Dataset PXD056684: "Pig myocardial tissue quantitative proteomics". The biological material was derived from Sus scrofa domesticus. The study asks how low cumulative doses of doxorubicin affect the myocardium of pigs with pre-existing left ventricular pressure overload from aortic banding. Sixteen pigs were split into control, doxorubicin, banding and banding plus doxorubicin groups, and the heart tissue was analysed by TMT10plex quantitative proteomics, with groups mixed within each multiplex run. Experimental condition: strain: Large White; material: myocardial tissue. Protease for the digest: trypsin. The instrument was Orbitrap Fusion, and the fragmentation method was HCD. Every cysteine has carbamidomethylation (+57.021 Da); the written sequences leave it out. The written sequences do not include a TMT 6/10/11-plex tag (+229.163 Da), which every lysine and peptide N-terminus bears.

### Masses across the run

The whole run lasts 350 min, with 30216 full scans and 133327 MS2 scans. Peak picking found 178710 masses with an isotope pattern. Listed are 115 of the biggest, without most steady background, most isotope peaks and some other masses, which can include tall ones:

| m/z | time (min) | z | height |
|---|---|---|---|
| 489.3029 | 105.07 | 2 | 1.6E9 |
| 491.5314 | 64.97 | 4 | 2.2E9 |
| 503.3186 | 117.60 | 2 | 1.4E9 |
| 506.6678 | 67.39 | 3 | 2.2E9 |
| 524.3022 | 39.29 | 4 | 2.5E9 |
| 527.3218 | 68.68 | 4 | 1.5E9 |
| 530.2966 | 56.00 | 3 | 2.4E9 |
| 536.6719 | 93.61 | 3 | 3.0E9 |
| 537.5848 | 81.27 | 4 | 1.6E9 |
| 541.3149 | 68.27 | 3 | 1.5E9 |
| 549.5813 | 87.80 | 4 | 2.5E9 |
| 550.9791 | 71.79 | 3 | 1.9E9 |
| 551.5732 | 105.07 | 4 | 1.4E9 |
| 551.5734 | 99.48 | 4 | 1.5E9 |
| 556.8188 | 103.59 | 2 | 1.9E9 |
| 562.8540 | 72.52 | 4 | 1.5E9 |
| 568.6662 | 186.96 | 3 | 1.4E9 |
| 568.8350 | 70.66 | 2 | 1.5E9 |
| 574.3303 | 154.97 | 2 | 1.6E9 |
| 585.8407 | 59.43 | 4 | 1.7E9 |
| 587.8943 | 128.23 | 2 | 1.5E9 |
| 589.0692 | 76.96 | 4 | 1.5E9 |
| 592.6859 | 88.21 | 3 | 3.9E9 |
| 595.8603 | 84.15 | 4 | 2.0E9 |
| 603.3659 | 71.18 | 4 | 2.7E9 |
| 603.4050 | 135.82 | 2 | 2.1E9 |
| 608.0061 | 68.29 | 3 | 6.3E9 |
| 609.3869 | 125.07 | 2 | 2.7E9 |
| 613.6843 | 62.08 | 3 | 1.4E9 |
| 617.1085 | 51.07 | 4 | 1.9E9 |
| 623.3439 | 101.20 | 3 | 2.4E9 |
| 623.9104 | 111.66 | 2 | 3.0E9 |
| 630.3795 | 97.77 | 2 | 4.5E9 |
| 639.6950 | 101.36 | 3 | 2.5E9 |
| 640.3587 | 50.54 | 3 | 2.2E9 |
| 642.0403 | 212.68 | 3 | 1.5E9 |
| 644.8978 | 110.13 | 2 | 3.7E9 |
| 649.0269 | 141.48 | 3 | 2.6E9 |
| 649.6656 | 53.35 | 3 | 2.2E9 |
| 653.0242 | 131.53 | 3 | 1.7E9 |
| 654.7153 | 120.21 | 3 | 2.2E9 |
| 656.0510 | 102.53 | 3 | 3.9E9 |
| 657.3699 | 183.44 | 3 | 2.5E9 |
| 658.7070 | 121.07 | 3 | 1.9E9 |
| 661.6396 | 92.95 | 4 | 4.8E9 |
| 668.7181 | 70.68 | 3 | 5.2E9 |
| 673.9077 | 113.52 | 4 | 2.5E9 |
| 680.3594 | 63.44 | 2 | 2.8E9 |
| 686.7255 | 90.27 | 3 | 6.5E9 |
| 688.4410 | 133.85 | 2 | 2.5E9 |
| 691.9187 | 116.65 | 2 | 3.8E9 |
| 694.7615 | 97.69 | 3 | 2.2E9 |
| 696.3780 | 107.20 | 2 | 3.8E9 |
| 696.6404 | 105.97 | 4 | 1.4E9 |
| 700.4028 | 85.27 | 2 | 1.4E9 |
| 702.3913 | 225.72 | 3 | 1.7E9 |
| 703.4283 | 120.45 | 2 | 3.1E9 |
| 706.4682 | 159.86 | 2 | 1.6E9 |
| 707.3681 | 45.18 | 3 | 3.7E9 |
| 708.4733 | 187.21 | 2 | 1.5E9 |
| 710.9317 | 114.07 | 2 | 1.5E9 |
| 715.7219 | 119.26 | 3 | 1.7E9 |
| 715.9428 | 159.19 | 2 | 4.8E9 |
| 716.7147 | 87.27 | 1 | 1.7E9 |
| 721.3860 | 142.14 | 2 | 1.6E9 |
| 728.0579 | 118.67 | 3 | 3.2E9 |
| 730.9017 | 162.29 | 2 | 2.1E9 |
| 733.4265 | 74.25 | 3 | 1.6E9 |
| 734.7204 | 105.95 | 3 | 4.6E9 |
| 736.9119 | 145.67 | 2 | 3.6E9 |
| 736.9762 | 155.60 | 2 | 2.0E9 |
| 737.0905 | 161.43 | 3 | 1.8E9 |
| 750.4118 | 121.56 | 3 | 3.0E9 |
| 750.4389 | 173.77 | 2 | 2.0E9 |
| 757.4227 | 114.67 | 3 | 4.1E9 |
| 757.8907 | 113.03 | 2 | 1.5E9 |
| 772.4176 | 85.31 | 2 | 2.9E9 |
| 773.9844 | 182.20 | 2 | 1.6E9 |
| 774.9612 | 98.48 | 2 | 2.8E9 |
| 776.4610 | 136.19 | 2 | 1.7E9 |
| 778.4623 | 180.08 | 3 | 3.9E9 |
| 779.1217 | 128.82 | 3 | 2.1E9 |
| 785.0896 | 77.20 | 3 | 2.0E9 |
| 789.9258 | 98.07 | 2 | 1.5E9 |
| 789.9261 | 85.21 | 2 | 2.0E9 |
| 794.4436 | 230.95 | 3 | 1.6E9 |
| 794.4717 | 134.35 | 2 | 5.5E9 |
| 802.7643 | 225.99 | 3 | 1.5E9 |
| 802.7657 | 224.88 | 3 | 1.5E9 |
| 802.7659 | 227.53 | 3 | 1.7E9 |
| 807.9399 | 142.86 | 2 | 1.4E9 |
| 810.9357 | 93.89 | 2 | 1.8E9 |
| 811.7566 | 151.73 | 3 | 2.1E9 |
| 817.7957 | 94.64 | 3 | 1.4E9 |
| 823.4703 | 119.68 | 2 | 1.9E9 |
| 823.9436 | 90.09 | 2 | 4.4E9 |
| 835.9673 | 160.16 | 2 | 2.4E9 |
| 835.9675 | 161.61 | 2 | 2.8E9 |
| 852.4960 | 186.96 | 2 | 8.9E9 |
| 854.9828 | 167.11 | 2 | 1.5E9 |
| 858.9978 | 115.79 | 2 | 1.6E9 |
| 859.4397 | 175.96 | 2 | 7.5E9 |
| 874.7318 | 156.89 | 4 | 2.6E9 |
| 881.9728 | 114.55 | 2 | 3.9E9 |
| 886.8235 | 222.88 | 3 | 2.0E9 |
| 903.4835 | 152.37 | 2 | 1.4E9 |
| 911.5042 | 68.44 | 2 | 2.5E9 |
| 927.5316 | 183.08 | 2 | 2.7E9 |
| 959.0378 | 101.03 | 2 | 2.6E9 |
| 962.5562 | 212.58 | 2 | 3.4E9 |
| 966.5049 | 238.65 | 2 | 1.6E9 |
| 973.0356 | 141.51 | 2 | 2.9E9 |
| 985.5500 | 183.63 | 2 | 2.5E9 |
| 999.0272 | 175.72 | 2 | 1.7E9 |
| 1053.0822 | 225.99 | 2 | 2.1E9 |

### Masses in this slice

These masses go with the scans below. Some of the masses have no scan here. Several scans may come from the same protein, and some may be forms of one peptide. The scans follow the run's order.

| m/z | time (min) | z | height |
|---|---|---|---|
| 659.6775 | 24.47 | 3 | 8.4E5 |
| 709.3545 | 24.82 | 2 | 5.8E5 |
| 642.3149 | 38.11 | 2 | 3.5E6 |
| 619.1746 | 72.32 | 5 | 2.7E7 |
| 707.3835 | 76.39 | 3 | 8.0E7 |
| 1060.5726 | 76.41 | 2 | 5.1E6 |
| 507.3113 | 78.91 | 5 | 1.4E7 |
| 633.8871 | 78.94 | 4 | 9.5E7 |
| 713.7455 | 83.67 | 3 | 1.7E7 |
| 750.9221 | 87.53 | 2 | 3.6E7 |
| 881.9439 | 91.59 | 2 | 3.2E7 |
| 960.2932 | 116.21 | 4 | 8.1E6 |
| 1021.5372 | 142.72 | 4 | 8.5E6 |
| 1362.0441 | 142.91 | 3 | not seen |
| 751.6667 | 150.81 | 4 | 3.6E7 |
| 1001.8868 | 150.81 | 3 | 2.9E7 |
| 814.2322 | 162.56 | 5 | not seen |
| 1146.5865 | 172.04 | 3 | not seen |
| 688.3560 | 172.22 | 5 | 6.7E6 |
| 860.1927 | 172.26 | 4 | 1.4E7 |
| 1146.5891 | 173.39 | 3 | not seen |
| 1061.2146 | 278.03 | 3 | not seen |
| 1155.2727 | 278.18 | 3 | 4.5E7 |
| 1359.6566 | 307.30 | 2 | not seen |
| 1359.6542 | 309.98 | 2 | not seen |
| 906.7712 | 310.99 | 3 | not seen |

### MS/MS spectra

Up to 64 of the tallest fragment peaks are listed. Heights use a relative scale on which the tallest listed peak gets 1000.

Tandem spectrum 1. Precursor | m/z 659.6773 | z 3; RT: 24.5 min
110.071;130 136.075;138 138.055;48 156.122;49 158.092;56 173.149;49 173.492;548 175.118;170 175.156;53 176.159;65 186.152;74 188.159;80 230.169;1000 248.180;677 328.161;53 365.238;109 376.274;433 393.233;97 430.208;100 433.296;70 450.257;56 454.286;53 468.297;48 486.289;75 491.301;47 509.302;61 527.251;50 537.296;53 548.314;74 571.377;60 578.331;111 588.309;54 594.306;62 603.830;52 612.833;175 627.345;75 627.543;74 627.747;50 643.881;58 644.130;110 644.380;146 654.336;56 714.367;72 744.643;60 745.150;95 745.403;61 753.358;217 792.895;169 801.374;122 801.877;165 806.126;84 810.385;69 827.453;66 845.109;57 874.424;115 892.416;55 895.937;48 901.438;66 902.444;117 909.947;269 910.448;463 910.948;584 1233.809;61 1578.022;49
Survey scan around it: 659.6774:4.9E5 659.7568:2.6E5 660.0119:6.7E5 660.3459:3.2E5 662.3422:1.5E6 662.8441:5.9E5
Assigned peaks: {"376.274": "y1 +K", "491.301": "y2 +D", "578.331": "y3 +S", "468.297": "y4++ +K", "548.314": "y5++ +C", "612.833": "y6++ +E", "792.895": "y10++", "393.233": "b1 +Y", "450.257": "b2 +G", "753.358": "b5 +TSD", "801.374": "b10++", "603.830": "y6-H2O++", "365.238": "a1", "136.075": "imm. Y", "230.169": "tag ion", "801.877": "b10++ iso1"}
Match: YGTSDECKSDK
Conf.: 99%
Source protein: Titin (A0A8D1CN76)

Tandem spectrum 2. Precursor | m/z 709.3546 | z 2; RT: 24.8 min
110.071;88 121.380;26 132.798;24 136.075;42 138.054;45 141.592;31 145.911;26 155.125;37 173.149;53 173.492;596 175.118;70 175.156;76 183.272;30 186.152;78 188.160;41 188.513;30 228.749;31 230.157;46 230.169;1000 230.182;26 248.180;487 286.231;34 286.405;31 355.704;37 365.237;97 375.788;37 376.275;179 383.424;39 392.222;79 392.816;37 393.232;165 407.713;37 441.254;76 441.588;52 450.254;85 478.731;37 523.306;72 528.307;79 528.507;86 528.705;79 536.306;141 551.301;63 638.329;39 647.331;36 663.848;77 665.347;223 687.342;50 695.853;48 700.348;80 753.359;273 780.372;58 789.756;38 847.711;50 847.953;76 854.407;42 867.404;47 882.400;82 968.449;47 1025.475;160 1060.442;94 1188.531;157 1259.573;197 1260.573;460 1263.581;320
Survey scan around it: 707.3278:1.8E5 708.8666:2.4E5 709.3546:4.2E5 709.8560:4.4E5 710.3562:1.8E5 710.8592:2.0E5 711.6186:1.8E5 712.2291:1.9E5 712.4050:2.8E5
Against scan 1, this peptide measures about 559.32 Da lighter. Recurring here: that scan's b1, b2, b5 and y1.
Assigned peaks: {"376.275": "y1 +K", "536.306": "y2 +C", "665.347": "y3 +E", "780.372": "y4 +D", "867.404": "y5 +S", "968.449": "y6 +T", "1025.475": "y7 +G", "393.232": "b1 +Y", "450.254": "b2 +G", "551.301": "b3 +T", "638.329": "b4 +S", "753.359": "b5 +D", "882.400": "b6 +E", "647.331": "y3-H2O", "365.237": "a1", "523.306": "a3", "854.407": "a6", "700.348": "precursor-H2O++", "136.075": "imm. Y", "230.169": "tag ion"}
Match: YGTSDECK
Conf.: 99%
Source protein: Titin (A0A8D1CN76)

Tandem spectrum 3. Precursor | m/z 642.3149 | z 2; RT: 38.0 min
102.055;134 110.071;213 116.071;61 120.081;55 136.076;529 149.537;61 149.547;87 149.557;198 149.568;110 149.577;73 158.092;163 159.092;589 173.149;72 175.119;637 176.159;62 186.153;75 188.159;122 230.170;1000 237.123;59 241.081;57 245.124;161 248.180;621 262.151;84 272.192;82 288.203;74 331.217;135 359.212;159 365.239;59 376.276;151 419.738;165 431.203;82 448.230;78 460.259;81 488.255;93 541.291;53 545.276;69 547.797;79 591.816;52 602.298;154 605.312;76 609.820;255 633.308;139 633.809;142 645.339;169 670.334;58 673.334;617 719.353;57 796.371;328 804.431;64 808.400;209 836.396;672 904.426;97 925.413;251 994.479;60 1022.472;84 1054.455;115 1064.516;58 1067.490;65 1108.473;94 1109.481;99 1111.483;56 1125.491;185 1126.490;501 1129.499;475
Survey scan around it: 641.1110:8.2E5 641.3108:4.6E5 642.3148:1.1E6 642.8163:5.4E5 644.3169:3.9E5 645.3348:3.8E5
Assigned peaks: {"175.119": "y1 +R", "262.151": "y2 +S", "448.230": "y3 +W", "796.371": "y7", "925.413": "y8 +E", "359.212": "b1 +E", "488.255": "b2 +E", "545.276": "b3 +G", "602.298": "b4 +G", "673.334": "b5 +A", "836.396": "b6 +Y", "1022.472": "b7 +W", "158.092": "y1-NH3", "245.124": "y2-NH3", "431.203": "y3-NH3", "331.217": "a1", "460.259": "a2", "645.339": "a5", "808.400": "a6", "994.479": "a7", "633.308": "precursor-H2O++", "102.055": "imm. E", "136.076": "imm. Y", "159.092": "imm. W", "230.170": "tag ion", "633.809": "precursor-H2O++ iso1"}
Match: EEGGAYWSR
Conf.: 99%
Source protein: Titin (A0A8D1CN76)

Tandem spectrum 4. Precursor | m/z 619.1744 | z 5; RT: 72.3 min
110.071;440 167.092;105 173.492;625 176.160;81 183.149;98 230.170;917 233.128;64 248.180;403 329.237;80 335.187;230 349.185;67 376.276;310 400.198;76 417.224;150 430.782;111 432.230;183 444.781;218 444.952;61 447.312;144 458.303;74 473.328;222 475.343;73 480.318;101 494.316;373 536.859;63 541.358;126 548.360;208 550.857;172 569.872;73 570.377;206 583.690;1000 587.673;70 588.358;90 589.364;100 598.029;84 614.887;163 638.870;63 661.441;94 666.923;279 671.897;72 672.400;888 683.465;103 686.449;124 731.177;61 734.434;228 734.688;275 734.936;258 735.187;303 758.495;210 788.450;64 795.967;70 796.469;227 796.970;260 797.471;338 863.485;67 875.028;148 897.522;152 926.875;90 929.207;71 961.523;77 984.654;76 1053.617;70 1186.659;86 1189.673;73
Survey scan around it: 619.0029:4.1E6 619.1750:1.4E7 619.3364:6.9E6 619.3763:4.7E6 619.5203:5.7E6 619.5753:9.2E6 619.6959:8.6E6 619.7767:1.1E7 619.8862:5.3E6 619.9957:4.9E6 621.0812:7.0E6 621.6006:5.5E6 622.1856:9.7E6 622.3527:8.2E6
Assigned peaks: {"376.276": "y1 +K", "473.328": "y2 +P", "984.654": "y5 +PGK", "541.358": "y6++ +P", "569.872": "y7++ +G", "666.923": "y9++ +PP", "444.952": "y9+++", "875.028": "y12++ +PYR", "583.690": "y12+++", "432.230": "b2 +SD", "444.781": "b4++ +KV", "494.316": "b5++ +V", "550.857": "b6++ +I", "614.887": "b7++ +Q", "672.400": "b8++ +D", "349.185": "PPGP internal", "417.224": "PYR internal", "230.170": "tag ion"}
Match: SDKVVIQDPYRPPGPPGKPK
Conf.: 99%
Source protein: Titin (A0A8D1CN76)
Looks chimeric with: VIM(+15.99)VTGDHPITAK (3+, m/z 619.36): y2 447.312, y3 548.360, y4 661.441, y5 758.495, b7 961.523

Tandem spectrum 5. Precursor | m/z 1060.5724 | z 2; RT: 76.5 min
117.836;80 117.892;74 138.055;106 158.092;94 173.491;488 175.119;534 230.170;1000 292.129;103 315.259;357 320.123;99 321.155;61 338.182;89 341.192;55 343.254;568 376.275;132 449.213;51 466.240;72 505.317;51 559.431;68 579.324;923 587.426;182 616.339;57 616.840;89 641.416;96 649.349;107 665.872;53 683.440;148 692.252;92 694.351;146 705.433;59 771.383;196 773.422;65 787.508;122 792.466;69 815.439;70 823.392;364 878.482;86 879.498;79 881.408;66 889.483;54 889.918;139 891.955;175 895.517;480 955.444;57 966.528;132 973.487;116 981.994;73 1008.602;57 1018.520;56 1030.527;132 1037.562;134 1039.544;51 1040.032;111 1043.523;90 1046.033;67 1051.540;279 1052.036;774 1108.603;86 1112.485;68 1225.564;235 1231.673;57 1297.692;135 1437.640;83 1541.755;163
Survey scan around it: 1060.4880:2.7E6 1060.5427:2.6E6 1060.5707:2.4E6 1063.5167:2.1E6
Assigned peaks: {"175.119": "y1 +R", "889.483": "y8", "1018.520": "y9 +E", "587.426": "b1 +K", "787.508": "b3 +AE", "1231.673": "b6 +WEE", "665.872": "b7++ +V", "773.422": "b9++ +TN", "158.092": "y1-NH3", "815.439": "b10-NH3++", "559.431": "a1", "230.170": "tag ion"}
Match: KAEWEEVTNTAVER
Conf.: 90%
Source protein: Titin (A0A8D1CN76)
Looks chimeric with: IPSRPDISSDEDIQYR (2+, m/z 1060.54): y2 338.182, y3 466.240, y4 579.324, b4 683.440, y5 694.351, y6 823.392, b6 895.517, b7 1008.602, y9 1112.485, y10 1225.564, b10 1297.692, b12 1541.755

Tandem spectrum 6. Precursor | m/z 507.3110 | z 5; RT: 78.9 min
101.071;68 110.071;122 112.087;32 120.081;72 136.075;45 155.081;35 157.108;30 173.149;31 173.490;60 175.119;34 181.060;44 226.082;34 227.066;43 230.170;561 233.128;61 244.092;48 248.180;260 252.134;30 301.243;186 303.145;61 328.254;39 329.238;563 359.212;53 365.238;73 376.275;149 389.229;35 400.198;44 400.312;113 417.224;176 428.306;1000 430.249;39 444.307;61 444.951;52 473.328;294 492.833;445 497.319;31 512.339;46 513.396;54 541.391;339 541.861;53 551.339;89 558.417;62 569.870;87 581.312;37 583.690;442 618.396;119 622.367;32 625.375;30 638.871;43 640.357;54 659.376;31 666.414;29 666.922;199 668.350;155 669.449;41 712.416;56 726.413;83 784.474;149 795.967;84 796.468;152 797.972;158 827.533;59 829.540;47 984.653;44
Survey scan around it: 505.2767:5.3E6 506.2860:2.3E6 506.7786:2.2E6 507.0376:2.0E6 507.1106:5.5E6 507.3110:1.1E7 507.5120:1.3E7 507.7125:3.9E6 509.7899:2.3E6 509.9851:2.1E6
Compared with scan 4, the neutral mass is about 559.32 Da lighter. The peaks in common include scan 4's y1, y2, y5, y7++, y9++, y9+++ and y12+++.
Assigned peaks: {"376.275": "y1 +K", "473.328": "y2 +P", "444.307": "y4++ +GK", "984.653": "y5 +P", "492.833": "y5++", "569.870": "y7++ +GP", "618.396": "y8++ +P", "666.922": "y9++ +P", "444.951": "y9+++", "551.339": "y11+++ +YR", "583.690": "y12+++ +P", "329.238": "b1 +V", "428.306": "b2 +V", "541.391": "b3 +I", "669.449": "b4 +Q", "784.474": "b5 +D", "726.413": "b11++", "301.243": "a1", "400.312": "a2", "513.396": "a3", "155.081": "PG internal", "244.092": "QD internal", "252.134": "PPG internal", "417.224": "PYR internal", "512.339": "PGK internal", "668.350": "PYRPPG internal", "101.071": "imm. Q", "112.087": "imm. R-NH3", "136.075": "imm. Y", "230.170": "tag ion"}
Match: VVIQDPYRPPGPPGKPK
Conf.: 99%
Source protein: Titin (A0A8D1CN76)

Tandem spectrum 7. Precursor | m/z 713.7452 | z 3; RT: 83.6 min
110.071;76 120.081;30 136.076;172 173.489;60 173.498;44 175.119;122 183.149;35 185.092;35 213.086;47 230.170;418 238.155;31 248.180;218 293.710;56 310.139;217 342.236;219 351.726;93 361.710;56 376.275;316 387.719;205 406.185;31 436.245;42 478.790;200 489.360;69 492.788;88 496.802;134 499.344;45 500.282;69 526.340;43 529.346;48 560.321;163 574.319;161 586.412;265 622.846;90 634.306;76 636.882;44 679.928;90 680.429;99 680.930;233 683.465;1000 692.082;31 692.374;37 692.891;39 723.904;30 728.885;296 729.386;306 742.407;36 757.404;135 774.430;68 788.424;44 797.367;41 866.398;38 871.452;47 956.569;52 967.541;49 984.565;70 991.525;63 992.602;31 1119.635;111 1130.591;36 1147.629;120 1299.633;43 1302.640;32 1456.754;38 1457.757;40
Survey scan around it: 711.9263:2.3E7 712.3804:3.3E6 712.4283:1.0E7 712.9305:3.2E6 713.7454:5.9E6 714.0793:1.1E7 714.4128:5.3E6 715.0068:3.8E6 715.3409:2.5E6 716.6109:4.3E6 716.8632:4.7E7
Assigned peaks: {"376.275": "y1 +K", "489.360": "y2 +I", "586.412": "y3 +P", "293.710": "y3++", "683.465": "y4 +P", "342.236": "y4++", "992.602": "y7 +PPD", "496.802": "y7++", "774.430": "b5", "387.719": "b5++", "436.245": "b6++ +P", "984.565": "b7 +I", "492.788": "b7++", "1147.629": "b8 +Y", "574.319": "b8++", "622.846": "b9++ +P", "1456.754": "b11 +PD", "728.885": "b11++", "757.404": "b5-NH3", "967.541": "b7-NH3", "956.569": "a7", "1119.635": "a8", "185.092": "DP-CO internal", "213.086": "DP internal", "310.139": "PPD internal", "136.076": "imm. Y", "230.170": "tag ion", "729.386": "b11++ iso1", "1457.757": "b11 iso1"}
Match: TTARDPIYPPDPPIK
Conf.: 99%
Source protein: Titin (A0A8D1CN76)

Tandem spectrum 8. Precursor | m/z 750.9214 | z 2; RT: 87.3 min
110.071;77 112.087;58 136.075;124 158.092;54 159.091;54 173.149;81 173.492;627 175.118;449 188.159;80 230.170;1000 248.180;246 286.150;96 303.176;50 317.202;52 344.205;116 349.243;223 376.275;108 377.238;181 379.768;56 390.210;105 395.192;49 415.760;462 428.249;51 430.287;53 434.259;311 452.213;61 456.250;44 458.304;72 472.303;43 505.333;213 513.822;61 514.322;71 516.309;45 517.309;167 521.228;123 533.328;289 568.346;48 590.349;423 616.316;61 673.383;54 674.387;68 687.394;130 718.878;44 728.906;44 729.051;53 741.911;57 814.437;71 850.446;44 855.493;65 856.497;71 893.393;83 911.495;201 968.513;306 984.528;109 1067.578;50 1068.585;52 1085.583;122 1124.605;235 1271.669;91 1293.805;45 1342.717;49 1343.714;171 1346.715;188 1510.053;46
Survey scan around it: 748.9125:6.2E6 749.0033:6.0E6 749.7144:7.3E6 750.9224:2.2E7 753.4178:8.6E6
Assigned peaks: {"175.118": "y1 +R", "303.176": "y2 +Q", "517.309": "y4 +TI", "814.437": "y7 +PAE", "911.495": "y8 +P", "456.250": "y8++", "968.513": "y9 +G", "1067.578": "y10 +V", "1124.605": "y11 +G", "377.238": "b1 +F", "434.259": "b2 +G", "533.328": "b3 +V", "590.349": "b4 +G", "855.493": "b7 +PPA", "984.528": "b8 +E", "1085.583": "b9 +T", "158.092": "y1-NH3", "286.150": "y2-NH3", "349.243": "a1", "505.333": "a3", "741.911": "precursor-H2O++", "395.192": "PPAE internal", "112.087": "imm. R-NH3", "230.170": "tag ion", "1068.585": "y10 iso1"}
Match: FGVGPPAETIQR
Conf.: 99%
Source protein: Titin (A0A8D1CN76)

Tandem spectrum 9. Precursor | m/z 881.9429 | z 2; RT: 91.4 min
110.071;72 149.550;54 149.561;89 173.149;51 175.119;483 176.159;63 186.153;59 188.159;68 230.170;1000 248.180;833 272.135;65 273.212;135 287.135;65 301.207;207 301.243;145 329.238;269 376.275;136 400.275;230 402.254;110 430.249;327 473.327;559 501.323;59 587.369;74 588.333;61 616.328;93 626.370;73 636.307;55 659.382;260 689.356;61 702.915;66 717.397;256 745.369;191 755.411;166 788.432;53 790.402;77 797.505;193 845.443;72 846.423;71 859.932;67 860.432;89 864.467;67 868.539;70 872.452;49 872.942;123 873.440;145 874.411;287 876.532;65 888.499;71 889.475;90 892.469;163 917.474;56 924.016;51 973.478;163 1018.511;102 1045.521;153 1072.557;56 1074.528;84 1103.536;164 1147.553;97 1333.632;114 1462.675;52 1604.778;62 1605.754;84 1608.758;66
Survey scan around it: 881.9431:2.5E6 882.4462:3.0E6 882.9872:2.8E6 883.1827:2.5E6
Compared with scan 5, the neutral mass is about 357.26 Da lighter. Recurring here: that scan's y1, y8 and y9. Shifted by that mass: scan 5's b3 to 430.249 (b2 here), b6 to 874.411 (b5 here).
Assigned peaks: {"175.119": "y1 +R", "689.356": "y6", "790.402": "y7 +T", "889.475": "y8 +V", "1018.511": "y9 +E", "1147.553": "y10 +E", "1333.632": "y11 +W", "1462.675": "y12 +E", "301.207": "b1 +A", "430.249": "b2 +E", "616.328": "b3 +W", "745.369": "b4 +E", "874.411": "b5 +E", "973.478": "b6 +V", "1074.528": "b7 +T", "287.135": "y2-NH3", "872.452": "y8-NH3", "273.212": "a1", "402.254": "a2", "588.333": "a3", "872.942": "precursor-H2O++", "230.170": "tag ion", "873.440": "precursor-H2O++ iso1"}
Match: AEWEEVTNTAVER
Conf.: 99%
Source protein: Titin (A0A8D1CN76)

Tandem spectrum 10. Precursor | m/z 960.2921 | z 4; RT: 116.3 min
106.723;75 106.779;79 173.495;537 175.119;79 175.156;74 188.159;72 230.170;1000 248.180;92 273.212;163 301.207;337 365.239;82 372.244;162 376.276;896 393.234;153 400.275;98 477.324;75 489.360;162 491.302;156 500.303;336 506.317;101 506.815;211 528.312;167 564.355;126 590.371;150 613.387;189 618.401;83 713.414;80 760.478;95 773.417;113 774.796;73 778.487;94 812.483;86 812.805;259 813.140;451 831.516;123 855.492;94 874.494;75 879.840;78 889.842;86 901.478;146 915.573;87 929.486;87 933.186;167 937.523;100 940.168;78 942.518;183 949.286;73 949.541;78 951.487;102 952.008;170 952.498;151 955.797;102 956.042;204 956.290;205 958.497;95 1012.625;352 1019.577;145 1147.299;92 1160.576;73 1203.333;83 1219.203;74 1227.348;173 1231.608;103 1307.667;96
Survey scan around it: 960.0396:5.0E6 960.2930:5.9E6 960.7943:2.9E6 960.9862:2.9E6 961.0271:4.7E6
Assigned peaks: {"376.276": "y1 +K", "489.360": "y2 +L", "618.401": "y3 +E", "915.573": "y6 +PSI", "1012.625": "y7 +P", "506.815": "y7++", "937.523": "y12++", "301.207": "b1 +A", "400.275": "b2 +V", "713.414": "b6", "812.483": "b7 +V", "528.312": "b9++ +SR", "812.805": "b21+++", "855.492": "b22+++ +Q", "942.518": "b24+++ +TC", "273.212": "a1", "230.170": "tag ion", "813.140": "b21+++ iso1"}
Match: AVNAAGVSRPSATVGPVTVKDQTCPPSIELK via the M+1 peak
Conf.: 90%
Source protein: Titin (A0A8D1CN76)

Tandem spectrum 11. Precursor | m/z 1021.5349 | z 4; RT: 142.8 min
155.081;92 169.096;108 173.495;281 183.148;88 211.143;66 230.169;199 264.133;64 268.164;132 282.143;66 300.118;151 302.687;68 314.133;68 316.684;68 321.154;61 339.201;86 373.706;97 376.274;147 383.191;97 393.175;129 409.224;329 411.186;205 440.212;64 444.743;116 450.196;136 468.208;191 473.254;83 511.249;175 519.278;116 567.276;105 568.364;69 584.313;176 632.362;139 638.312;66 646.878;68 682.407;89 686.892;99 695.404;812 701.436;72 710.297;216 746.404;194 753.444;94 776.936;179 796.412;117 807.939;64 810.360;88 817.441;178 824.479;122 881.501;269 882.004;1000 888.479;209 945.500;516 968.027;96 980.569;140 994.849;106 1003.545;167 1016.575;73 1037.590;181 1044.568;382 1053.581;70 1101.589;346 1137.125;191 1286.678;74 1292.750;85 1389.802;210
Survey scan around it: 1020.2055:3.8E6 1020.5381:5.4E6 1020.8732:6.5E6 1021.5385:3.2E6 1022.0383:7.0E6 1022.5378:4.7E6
Assigned peaks: {"376.274": "y1 +K", "701.436": "y4 +PEV", "1292.750": "y10", "646.878": "y10++", "1389.802": "y11 +P", "695.404": "y11++", "776.936": "y12++ +Y", "882.004": "y14++ +PI", "968.027": "y16++ +GD", "1003.545": "y17++ +A", "1137.125": "y20++ +PAV", "1286.678": "y23++ +PSD", "994.849": "y27+++", "519.278": "b3 +AM(+15.99)A", "632.362": "b4 +I", "746.404": "b5 +N", "817.441": "b6 +A", "888.479": "b7 +A", "945.500": "b8 +G", "1044.568": "b9 +V", "1101.589": "b10 +G", "686.892": "y11-NH3++", "824.479": "y13-H2O++", "568.364": "b4-CH4SO", "682.407": "b5-CH4SO", "753.444": "b6-CH4SO", "881.501": "b8-CH4SO", "980.569": "b9-CH4SO", "1037.590": "b10-CH4SO", "1016.575": "a9", "155.081": "GP internal", "169.096": "PA internal", "183.148": "PI-CO internal", "211.143": "PI internal", "264.133": "PPS-H2O internal", "268.164": "PAV internal", "282.143": "PPS internal", "300.118": "PSD internal", "314.133": "PSE internal", "339.201": "PAVA internal", "383.191": "DPAV internal", "411.186": "PPSE internal", "468.208": "PSDPA internal", "511.249": "PAVAGD internal", "567.276": "PSDPAV internal", "230.169": "tag ion"}
Match: AM(+15.99)AINAAGVGPPSEPSDPAVAGDPIYPPGPPSRPEVK
Conf.: 99%
Source protein: Titin (A0A8D1CN76)

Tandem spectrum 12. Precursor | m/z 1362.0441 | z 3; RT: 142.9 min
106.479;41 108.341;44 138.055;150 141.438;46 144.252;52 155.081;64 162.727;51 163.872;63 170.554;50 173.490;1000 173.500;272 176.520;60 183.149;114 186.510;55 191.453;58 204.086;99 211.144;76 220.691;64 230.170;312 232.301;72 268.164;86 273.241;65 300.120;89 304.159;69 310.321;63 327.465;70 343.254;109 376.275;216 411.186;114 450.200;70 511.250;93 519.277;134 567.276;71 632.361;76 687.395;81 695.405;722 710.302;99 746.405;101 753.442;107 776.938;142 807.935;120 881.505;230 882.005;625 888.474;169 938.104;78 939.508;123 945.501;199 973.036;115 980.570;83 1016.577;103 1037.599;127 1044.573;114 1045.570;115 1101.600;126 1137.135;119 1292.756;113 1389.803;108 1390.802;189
Assigned peaks: {"376.275": "y1 +K", "1292.756": "y10", "1389.803": "y11 +P", "695.405": "y11++", "776.938": "y12++ +Y", "882.005": "y14++ +PI", "939.508": "y15++ +D", "1137.135": "y20++", "519.277": "b3 +AM(+15.99)A", "632.361": "b4 +I", "746.405": "b5 +N", "888.474": "b7 +AA", "945.501": "b8 +G", "1044.573": "b9 +V", "1101.600": "b10 +G", "753.442": "b6-CH4SO", "881.505": "b8-CH4SO", "980.570": "b9-CH4SO", "1037.599": "b10-CH4SO", "1016.577": "a9", "268.164": "PAV internal", "300.120": "PSD internal", "411.186": "PPSE internal", "511.250": "PAVAGD internal", "567.276": "PSDPAV internal", "230.170": "tag ion", "1045.570": "b9 iso1", "1390.802": "y11 iso1"}
Match: AM(+15.99)AINAAGVGPPSEPSDPAVAGDPIYPPGPPSRPEVK via the M+1 peak
Conf.: 90%
Source protein: Titin (A0A8D1CN76)

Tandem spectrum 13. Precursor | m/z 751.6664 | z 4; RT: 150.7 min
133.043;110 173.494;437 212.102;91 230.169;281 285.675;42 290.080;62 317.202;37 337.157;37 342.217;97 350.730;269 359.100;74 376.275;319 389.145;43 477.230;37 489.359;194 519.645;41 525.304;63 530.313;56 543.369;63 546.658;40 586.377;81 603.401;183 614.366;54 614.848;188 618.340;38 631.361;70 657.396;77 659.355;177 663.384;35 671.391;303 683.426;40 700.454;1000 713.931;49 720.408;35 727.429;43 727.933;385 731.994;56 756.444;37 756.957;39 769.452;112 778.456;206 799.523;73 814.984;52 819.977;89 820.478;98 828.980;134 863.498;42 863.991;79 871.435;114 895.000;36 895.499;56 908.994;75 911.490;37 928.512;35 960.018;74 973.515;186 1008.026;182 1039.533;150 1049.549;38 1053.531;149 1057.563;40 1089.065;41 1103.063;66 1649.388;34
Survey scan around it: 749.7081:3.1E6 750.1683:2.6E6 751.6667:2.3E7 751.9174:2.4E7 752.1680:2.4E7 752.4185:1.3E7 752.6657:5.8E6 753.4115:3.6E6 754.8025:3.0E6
Assigned peaks: {"376.275": "y1 +K", "489.359": "y2 +L", "603.401": "y3 +N", "700.454": "y4 +P", "350.730": "y4++", "799.523": "y5 +V", "317.202": "b1 +S", "530.313": "b3 +VN", "659.355": "b4 +E", "871.435": "b6 +PD", "614.848": "b7++ +K", "671.391": "b8++ +L", "727.933": "b9++ +L", "778.456": "b10++ +T", "828.980": "b11++ +T", "908.994": "b12++ +C", "973.515": "b13++ +E", "1053.531": "b14++ +C", "1103.063": "b15++ +V", "586.377": "y3-NH3", "683.426": "y4-NH3", "342.217": "y4-NH3++", "769.452": "b10-H2O++", "819.977": "b11-H2O++", "631.361": "a4", "212.102": "PN internal", "290.080": "CE internal", "389.145": "ECV internal", "133.043": "imm. C(cam)", "230.169": "tag ion", "820.478": "b11-H2O++ iso1"}
Match: SVNEPDKLLTTCECVVPNLK
Conf.: 99%
Source protein: Titin (A0A8D1CN76)

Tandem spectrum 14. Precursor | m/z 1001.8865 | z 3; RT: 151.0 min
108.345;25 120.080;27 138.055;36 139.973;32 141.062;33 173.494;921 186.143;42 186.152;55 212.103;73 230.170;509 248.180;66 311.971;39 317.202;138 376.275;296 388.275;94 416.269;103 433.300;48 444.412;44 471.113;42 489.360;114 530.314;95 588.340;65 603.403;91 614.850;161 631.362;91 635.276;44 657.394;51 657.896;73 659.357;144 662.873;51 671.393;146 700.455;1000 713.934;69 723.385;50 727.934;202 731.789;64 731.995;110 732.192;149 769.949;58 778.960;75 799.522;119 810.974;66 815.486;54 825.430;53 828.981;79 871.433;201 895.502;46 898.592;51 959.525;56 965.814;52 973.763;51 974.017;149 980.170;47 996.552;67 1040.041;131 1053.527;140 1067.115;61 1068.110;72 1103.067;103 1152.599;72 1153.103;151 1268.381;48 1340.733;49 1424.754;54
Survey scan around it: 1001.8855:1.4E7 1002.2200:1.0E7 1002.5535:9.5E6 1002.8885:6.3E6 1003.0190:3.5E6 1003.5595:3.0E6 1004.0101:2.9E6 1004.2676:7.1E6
The same neutral mass as scan 13, in a different charge state and at about the same time. Recurring here: scan 13's b11++, b14++, b15++, y1, y2, y3, y4 and y5.
Assigned peaks: {"376.275": "y1 +K", "489.360": "y2 +L", "603.403": "y3 +N", "700.455": "y4 +P", "799.522": "y5 +V", "898.592": "y6 +V", "1067.115": "y14++", "317.202": "b1 +S", "416.269": "b2 +V", "530.314": "b3 +N", "659.357": "b4 +E", "871.433": "b6 +PD", "614.850": "b7++ +K", "671.393": "b8++ +L", "727.934": "b9++ +L", "828.981": "b11++ +TT", "1053.527": "b14++ +CEC", "1103.067": "b15++ +V", "1152.599": "b16++ +V", "662.873": "b8-NH3++", "769.949": "b10-NH3++", "388.275": "a2", "631.362": "a4", "212.103": "PN internal", "230.170": "tag ion", "1153.103": "b16++ iso1"}
Match: SVNEPDKLLTTCECVVPNLK
Conf.: 99%
Source protein: Titin (A0A8D1CN76)

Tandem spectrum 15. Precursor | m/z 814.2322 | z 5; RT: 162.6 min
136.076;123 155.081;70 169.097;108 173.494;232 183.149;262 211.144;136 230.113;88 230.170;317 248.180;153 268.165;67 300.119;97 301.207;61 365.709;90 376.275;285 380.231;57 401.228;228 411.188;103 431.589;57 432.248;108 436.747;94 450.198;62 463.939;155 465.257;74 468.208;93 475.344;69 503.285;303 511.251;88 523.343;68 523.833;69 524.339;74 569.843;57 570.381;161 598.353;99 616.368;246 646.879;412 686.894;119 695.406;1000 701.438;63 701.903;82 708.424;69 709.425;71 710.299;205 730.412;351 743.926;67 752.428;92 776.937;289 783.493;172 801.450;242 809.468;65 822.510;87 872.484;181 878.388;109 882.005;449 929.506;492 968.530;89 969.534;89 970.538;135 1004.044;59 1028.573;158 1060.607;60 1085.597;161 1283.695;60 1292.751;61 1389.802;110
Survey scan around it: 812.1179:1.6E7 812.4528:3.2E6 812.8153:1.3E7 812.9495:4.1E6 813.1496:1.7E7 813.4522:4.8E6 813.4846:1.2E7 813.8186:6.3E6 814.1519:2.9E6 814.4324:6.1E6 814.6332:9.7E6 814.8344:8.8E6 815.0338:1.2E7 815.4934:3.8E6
Relative to scan 11, this peptide measures about 15.99 Da lighter. The peaks in common include that scan's y1, y4, y10, y10++, y11, y11++, y12++ and y14++. Shifted by that mass: scan 11's b3 to 503.285, b4 to 616.368, b5 to 730.412, b6 to 801.450, b7 to 872.484.
Assigned peaks: {"376.275": "y1 +K", "475.344": "y2 +V", "701.438": "y4 +PE", "569.843": "y8++", "380.231": "y8+++", "598.353": "y9++ +G", "1292.751": "y10 +P", "646.879": "y10++", "431.589": "y10+++", "1389.802": "y11 +P", "695.406": "y11++", "463.939": "y11+++", "776.937": "y12++ +Y", "882.005": "y14++ +PI", "301.207": "b1 +A", "432.248": "b2 +M", "503.285": "b3 +A", "616.368": "b4 +I", "730.412": "b5 +N", "801.450": "b6 +A", "872.484": "b7 +A", "929.506": "b8 +G", "1028.573": "b9 +V", "1085.597": "b10 +G", "686.894": "y11-NH3++", "155.081": "GP internal", "169.097": "PA internal", "183.149": "PI-CO internal", "211.144": "PI internal", "268.165": "PAV internal", "300.119": "PSD internal", "411.188": "PPSE internal", "468.208": "PSDPA internal", "511.251": "PAVAGD internal", "136.076": "imm. Y", "230.170": "tag ion"}
Match: AMAINAAGVGPPSEPSDPAVAGDPIYPPGPPSRPEVK
Conf.: 99%
Source protein: Titin (A0A8D1CN76)

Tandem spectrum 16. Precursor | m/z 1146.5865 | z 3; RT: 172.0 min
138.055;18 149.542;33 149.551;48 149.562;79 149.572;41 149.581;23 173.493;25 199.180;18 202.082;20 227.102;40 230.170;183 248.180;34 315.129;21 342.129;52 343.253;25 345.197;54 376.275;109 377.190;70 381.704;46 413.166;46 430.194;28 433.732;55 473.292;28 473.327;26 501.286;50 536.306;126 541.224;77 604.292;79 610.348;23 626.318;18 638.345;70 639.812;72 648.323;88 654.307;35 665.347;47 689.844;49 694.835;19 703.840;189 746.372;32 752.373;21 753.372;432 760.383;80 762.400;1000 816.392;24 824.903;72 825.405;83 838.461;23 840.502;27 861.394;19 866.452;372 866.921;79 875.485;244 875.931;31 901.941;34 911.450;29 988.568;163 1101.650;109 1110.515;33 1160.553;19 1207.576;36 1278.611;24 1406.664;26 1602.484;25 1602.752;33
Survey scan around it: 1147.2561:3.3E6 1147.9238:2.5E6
Assigned peaks: {"376.275": "y1 +K", "536.306": "y2 +C", "665.347": "y3 +E", "762.400": "y4 +P", "381.704": "y4++", "875.485": "y5 +I", "988.568": "y6 +I", "1101.650": "y7 +I", "345.197": "b1 +D", "501.286": "b3 +GV", "638.345": "b4 +H", "753.372": "b5 +D", "377.190": "b5++", "866.452": "b6 +I", "433.732": "b6++", "1207.576": "b9 +PED", "604.292": "b9++", "1278.611": "b10 +A", "639.812": "b10++", "1406.664": "b11 +Q", "703.840": "b11++", "760.383": "b12++ +L", "824.903": "b13++ +E", "648.323": "y3-NH3", "694.835": "b11-H2O++", "816.392": "b13-NH3++", "866.921": "b14-NH3++", "901.941": "b15-H2O++", "1110.515": "b19-H2O++", "473.292": "a3", "610.348": "a4", "838.461": "a6", "202.082": "NS internal", "227.102": "PE internal", "315.129": "DAQ internal", "342.129": "PED internal", "413.166": "PEDA internal", "541.224": "PEDAQ internal", "654.307": "PEDAQL internal", "230.170": "tag ion", "825.405": "b13++ iso1"}
Match: DGVHDIPEDAQLETAENSSVIIIPECK
Conf.: 99%
Source protein: Titin (A0A8D1CN76)

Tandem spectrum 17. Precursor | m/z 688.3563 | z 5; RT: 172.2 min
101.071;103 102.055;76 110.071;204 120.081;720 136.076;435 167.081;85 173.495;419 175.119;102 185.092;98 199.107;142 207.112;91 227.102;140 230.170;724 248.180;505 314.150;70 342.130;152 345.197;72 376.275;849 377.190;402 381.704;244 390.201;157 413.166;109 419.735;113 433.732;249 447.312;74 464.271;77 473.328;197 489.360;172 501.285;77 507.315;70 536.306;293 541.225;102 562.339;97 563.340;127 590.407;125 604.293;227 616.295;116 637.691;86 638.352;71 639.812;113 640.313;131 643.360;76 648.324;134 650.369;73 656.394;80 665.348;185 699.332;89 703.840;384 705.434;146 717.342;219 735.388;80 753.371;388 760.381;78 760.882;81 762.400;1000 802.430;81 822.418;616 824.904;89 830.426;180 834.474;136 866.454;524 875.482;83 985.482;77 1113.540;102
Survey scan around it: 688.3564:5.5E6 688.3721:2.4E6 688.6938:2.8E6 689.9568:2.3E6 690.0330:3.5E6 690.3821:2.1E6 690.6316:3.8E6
Same neutral mass as scan 16, in a different charge state and at about the same time. Recurring here: scan 16's b12++, b13++, y1, y2, y3, y4, y4++ and y5.
Assigned peaks: {"376.275": "y1 +K", "536.306": "y2 +C", "665.348": "y3 +E", "762.400": "y4 +P", "381.704": "y4++", "875.482": "y5 +I", "345.197": "b1 +D", "501.285": "b3 +GV", "753.371": "b5 +HD", "377.190": "b5++", "866.454": "b6 +I", "433.732": "b6++", "604.293": "b9++ +PED", "639.812": "b10++ +A", "703.840": "b11++ +Q", "760.381": "b12++ +L", "824.904": "b13++ +E", "648.324": "y3-NH3", "199.107": "PE-CO internal", "227.102": "PE internal", "342.130": "PED internal", "413.166": "PEDA internal", "541.225": "PEDAQ internal", "101.071": "imm. Q", "102.055": "imm. E", "110.071": "imm. H", "230.170": "tag ion", "640.313": "b10++ iso1", "760.882": "b12++ iso1"}
Match: DGVHDIPEDAQLETAENSSVIIIPECK
Conf.: 99%
Source protein: Titin (A0A8D1CN76)

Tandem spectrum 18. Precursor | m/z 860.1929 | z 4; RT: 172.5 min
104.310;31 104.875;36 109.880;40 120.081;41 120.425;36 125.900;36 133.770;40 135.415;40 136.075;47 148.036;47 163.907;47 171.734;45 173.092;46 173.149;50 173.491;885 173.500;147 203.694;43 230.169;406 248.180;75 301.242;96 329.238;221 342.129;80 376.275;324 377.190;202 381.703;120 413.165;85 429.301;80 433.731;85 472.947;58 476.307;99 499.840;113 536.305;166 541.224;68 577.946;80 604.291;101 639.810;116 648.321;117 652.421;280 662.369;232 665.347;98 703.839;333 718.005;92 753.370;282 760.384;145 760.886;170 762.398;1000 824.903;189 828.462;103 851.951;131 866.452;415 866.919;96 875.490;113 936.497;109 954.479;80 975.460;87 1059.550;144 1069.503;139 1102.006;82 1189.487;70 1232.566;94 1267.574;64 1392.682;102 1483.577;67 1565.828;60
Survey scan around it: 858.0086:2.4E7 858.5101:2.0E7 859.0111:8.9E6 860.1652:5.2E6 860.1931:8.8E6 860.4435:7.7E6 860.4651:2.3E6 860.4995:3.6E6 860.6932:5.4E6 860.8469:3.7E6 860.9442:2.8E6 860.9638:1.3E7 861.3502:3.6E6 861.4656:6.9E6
The same neutral mass as scan 17, at another charge and at about the same time. Shared peaks include that scan's b12++, b13++, y1, y2, y3, y4, y4++ and y5.
Assigned peaks: {"376.275": "y1 +K", "536.305": "y2 +C", "665.347": "y3 +E", "762.398": "y4 +P", "381.703": "y4++", "875.490": "y5 +I", "753.370": "b5", "377.190": "b5++", "866.452": "b6 +I", "433.731": "b6++", "604.291": "b9++ +PED", "639.810": "b10++ +A", "703.839": "b11++ +Q", "760.384": "b12++ +L", "824.903": "b13++ +E", "975.460": "b16++ +TAE", "648.321": "y3-NH3", "866.919": "b14-NH3++", "173.092": "TA internal", "342.129": "PED internal", "413.165": "PEDA internal", "541.224": "PEDAQ internal", "230.169": "tag ion", "760.886": "b12++ iso1"}
Match: DGVHDIPEDAQLETAENSSVIIIPECK
Conf.: 99%
Source protein: Titin (A0A8D1CN76)
Looks chimeric with: VFADYEDYIK (2+, m/z 860.96): b2 476.307, y3 652.421, b4 662.369, b6 954.479, y6 1059.550, b7 1069.503, b8 1232.566, y9 1392.682

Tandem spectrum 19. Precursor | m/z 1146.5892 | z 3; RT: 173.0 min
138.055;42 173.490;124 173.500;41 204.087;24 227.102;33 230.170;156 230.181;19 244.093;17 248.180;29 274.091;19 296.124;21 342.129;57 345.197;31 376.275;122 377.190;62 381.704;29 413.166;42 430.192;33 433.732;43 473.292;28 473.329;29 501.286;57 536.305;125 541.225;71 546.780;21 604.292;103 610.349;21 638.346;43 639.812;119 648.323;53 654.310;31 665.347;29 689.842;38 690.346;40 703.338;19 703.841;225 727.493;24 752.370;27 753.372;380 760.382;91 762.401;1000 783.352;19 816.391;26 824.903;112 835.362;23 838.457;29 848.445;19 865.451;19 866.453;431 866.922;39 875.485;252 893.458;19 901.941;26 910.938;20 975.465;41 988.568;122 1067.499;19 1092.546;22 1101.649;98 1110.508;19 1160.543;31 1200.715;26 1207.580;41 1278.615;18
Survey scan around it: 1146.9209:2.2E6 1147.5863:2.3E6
The same neutral mass as scan 17, in a different charge state. Shared peaks include scan 17's b12++, b13++, y1, y2, y3, y4, y4++ and y5.
Assigned peaks: {"376.275": "y1 +K", "536.305": "y2 +C", "665.347": "y3 +E", "762.401": "y4 +P", "381.704": "y4++", "875.485": "y5 +I", "988.568": "y6 +I", "1101.649": "y7 +I", "1200.715": "y8 +V", "345.197": "b1 +D", "501.286": "b3 +GV", "638.346": "b4 +H", "753.372": "b5 +D", "377.190": "b5++", "866.453": "b6 +I", "433.732": "b6++", "1092.546": "b8 +PE", "546.780": "b8++", "1207.580": "b9 +D", "604.292": "b9++", "1278.615": "b10 +A", "639.812": "b10++", "703.841": "b11++ +Q", "760.382": "b12++ +L", "824.903": "b13++ +E", "910.938": "b15++ +TA", "975.465": "b16++ +E", "648.323": "y3-NH3", "848.445": "b6-H2O", "816.391": "b13-NH3++", "866.922": "b14-NH3++", "901.941": "b15-H2O++", "1067.499": "b18-NH3++", "1110.508": "b19-H2O++", "1160.543": "b20-NH3++", "473.292": "a3", "610.349": "a4", "838.457": "a6", "227.102": "PE internal", "244.093": "EN internal", "342.129": "PED internal", "413.166": "PEDA internal", "541.225": "PEDAQ internal", "654.310": "PEDAQL internal", "230.170": "tag ion"}
Match: DGVHDIPEDAQLETAENSSVIIIPECK
Conf.: 99%
Source protein: Titin (A0A8D1CN76)

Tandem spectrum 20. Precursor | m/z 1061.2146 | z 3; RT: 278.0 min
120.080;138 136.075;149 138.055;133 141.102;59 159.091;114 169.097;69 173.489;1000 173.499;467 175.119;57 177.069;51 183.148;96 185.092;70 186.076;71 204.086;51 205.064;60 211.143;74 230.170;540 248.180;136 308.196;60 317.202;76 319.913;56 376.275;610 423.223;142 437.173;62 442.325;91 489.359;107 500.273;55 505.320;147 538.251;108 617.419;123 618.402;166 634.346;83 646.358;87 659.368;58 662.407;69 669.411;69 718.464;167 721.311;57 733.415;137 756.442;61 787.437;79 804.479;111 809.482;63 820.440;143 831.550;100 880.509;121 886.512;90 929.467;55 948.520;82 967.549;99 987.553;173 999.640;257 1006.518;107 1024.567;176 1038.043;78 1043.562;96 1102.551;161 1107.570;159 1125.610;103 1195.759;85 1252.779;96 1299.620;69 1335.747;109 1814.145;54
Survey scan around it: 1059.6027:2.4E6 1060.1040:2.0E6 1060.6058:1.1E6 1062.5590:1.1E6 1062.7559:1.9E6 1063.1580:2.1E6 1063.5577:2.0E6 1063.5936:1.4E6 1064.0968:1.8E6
Assigned peaks: {"376.275": "y1 +K", "505.320": "y2 +E", "618.402": "y3 +L", "804.479": "y4 +W", "967.549": "y5 +Y", "1024.567": "y6 +G", "1125.610": "y7 +T", "1335.747": "y9 +PI", "634.346": "b4", "733.415": "b5 +V", "820.440": "b6 +S", "1006.518": "b7 +W", "1107.570": "b8 +T", "659.368": "y9-H2O++", "669.411": "b5-CH4SO", "756.442": "b6-CH4SO", "308.196": "PPL internal", "423.223": "PPLD internal", "538.251": "PPLDN(+0.98) internal", "136.075": "imm. Y", "159.091": "imm. W", "230.170": "tag ion"}
Match: GSM(+15.99)LVSWTPPLDN(+0.98)GGSPITGYWLEK via the M+1 peak
Conf.: 90%
Source protein: Titin (A0A8D1CN76)

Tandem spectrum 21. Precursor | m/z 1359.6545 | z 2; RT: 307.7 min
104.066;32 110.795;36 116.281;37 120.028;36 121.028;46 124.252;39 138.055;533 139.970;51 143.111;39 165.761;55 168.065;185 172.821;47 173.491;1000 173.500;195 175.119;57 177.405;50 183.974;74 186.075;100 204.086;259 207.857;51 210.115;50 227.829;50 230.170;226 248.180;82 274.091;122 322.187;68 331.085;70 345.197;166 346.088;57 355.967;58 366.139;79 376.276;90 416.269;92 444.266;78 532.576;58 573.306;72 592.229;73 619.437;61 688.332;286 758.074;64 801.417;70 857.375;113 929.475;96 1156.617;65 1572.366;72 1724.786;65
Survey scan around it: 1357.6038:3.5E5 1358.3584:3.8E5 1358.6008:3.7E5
Assigned peaks: {"175.119": "y1 +R", "322.187": "y2 +F", "857.375": "y7", "345.197": "b1 +D", "444.266": "b2 +V", "573.306": "b3 +E", "688.332": "b4 +D", "801.417": "b5 +L", "929.475": "b6 +Q", "416.269": "a2", "230.170": "tag ion"}
Match: DVEDLQFTVEDLVEGGEYEFR
Conf.: 90%
Source protein: Titin (A0A8D1CN76)

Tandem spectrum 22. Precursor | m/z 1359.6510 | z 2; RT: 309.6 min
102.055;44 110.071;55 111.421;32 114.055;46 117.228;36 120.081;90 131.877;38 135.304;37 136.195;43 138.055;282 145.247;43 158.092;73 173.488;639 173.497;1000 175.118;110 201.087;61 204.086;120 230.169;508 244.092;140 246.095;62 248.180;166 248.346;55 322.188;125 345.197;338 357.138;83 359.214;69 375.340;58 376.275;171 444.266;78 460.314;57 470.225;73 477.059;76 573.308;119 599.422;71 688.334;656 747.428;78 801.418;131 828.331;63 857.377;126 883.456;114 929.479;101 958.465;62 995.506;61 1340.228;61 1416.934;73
The same precursor as scan 21, but 2 min later. Shared peaks include that scan's b2, b3, b4, b5, b6, y1, y2 and y7.
Assigned peaks: {"175.118": "y1 +R", "322.188": "y2 +F", "857.377": "y7", "345.197": "b1 +D", "444.266": "b2 +V", "573.308": "b3 +E", "688.334": "b4 +D", "801.418": "b5 +L", "929.479": "b6 +Q", "158.092": "y1-NH3", "244.092": "EGG internal", "102.055": "imm. E", "120.081": "imm. F", "230.169": "tag ion"}
Match: DVEDLQFTVEDLVEGGEYEFR
Conf.: 90%
Source protein: Titin (A0A8D1CN76)

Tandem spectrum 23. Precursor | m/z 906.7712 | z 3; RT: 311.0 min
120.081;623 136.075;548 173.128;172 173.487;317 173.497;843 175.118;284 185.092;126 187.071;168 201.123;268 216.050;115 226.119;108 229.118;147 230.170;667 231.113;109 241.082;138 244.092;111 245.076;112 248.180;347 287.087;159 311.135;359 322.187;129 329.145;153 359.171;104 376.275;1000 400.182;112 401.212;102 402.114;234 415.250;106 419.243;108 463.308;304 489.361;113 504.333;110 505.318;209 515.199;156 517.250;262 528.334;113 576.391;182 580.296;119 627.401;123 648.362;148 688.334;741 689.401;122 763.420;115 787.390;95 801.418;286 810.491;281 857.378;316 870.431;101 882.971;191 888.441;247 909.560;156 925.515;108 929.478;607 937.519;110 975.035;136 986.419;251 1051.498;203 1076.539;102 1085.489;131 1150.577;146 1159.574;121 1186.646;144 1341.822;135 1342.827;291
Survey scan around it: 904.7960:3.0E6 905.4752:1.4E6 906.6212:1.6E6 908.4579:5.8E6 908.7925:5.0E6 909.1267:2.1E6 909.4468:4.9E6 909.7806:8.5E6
The same neutral mass as scan 21, at another charge, but 3 min later. Recurring here: scan 21's b4, b5, b6, y1, y2 and y7.
Assigned peaks: {"175.118": "y1 +R", "322.187": "y2 +F", "226.119": "y3++ +E", "857.378": "y7", "986.419": "y8 +E", "1085.489": "y9 +V", "688.334": "b4", "801.418": "b5 +L", "929.478": "b6 +Q", "1076.539": "b7 +F", "1159.574": "b8-H2O", "244.092": "EGG internal", "120.081": "imm. F", "136.075": "imm. Y", "230.170": "tag ion"}
Match: DVEDLQFTVEDLVEGGEYEFR
Conf.: 99%
Source protein: Titin (A0A8D1CN76)

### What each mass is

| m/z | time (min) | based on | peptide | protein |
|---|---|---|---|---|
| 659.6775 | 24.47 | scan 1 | YGTSDECKSDK | Titin (A0A8D1CN76) |
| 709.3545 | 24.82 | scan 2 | YGTSDECK | Titin (A0A8D1CN76) |
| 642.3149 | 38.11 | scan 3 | EEGGAYWSR | Titin (A0A8D1CN76) |
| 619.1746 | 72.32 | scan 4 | SDKVVIQDPYRPPGPPGKPK | Titin (A0A8D1CN76) |
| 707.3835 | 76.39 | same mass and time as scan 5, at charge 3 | KAEWEEVTNTAVER | Titin (A0A8D1CN76) |
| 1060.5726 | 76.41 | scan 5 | KAEWEEVTNTAVER | Titin (A0A8D1CN76) |
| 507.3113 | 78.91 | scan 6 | VVIQDPYRPPGPPGKPK | Titin (A0A8D1CN76) |
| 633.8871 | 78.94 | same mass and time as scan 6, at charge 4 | VVIQDPYRPPGPPGKPK | Titin (A0A8D1CN76) |
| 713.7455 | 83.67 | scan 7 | TTARDPIYPPDPPIK | Titin (A0A8D1CN76) |
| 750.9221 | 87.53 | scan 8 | FGVGPPAETIQR | Titin (A0A8D1CN76) |
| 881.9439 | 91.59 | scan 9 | AEWEEVTNTAVER | Titin (A0A8D1CN76) |
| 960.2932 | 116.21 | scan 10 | AVNAAGVSRPSATVGPVTVKDQTCPPSIELK via the M+1 peak | Titin (A0A8D1CN76) |
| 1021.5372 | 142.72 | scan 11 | AM(+15.99)AINAAGVGPPSEPSDPAVAGDPIYPPGPPSRPEVK | Titin (A0A8D1CN76) |
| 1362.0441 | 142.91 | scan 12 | AM(+15.99)AINAAGVGPPSEPSDPAVAGDPIYPPGPPSRPEVK via the M+1 peak | Titin (A0A8D1CN76) |
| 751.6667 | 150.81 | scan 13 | SVNEPDKLLTTCECVVPNLK | Titin (A0A8D1CN76) |
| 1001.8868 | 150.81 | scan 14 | SVNEPDKLLTTCECVVPNLK | Titin (A0A8D1CN76) |
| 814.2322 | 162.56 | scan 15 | AMAINAAGVGPPSEPSDPAVAGDPIYPPGPPSRPEVK | Titin (A0A8D1CN76) |
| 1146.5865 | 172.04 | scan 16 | DGVHDIPEDAQLETAENSSVIIIPECK | Titin (A0A8D1CN76) |
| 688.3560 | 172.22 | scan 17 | DGVHDIPEDAQLETAENSSVIIIPECK | Titin (A0A8D1CN76) |
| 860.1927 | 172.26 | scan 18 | DGVHDIPEDAQLETAENSSVIIIPECK | Titin (A0A8D1CN76) |
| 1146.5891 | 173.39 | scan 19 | DGVHDIPEDAQLETAENSSVIIIPECK | Titin (A0A8D1CN76) |
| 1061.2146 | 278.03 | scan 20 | GSM(+15.99)LVSWTPPLDN(+0.98)GGSPITGYWLEK via the M+1 peak | Titin (A0A8D1CN76) |
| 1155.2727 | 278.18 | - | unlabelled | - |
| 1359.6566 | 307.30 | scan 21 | DVEDLQFTVEDLVEGGEYEFR | Titin (A0A8D1CN76) |
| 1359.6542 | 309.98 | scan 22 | DVEDLQFTVEDLVEGGEYEFR | Titin (A0A8D1CN76) |
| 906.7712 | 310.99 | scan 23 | DVEDLQFTVEDLVEGGEYEFR | Titin (A0A8D1CN76) |

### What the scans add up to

- Scans 1, 2, 3, 4, 5, 6, 7, 8, 9, 10, 11, 12, 13, 14, 15, 16, 17, 18, 19, 20, 21, 22 and 23: 15 peptides of Titin (A0A8D1CN76). These scans cover residues 9140-9153, 9176-9203, 9210-9234, 9236-9244, 9275-9311, 9350-9369, 9453-9479, 9588-9614, 9667-9687 and 9690-9720 of its 27023 residues.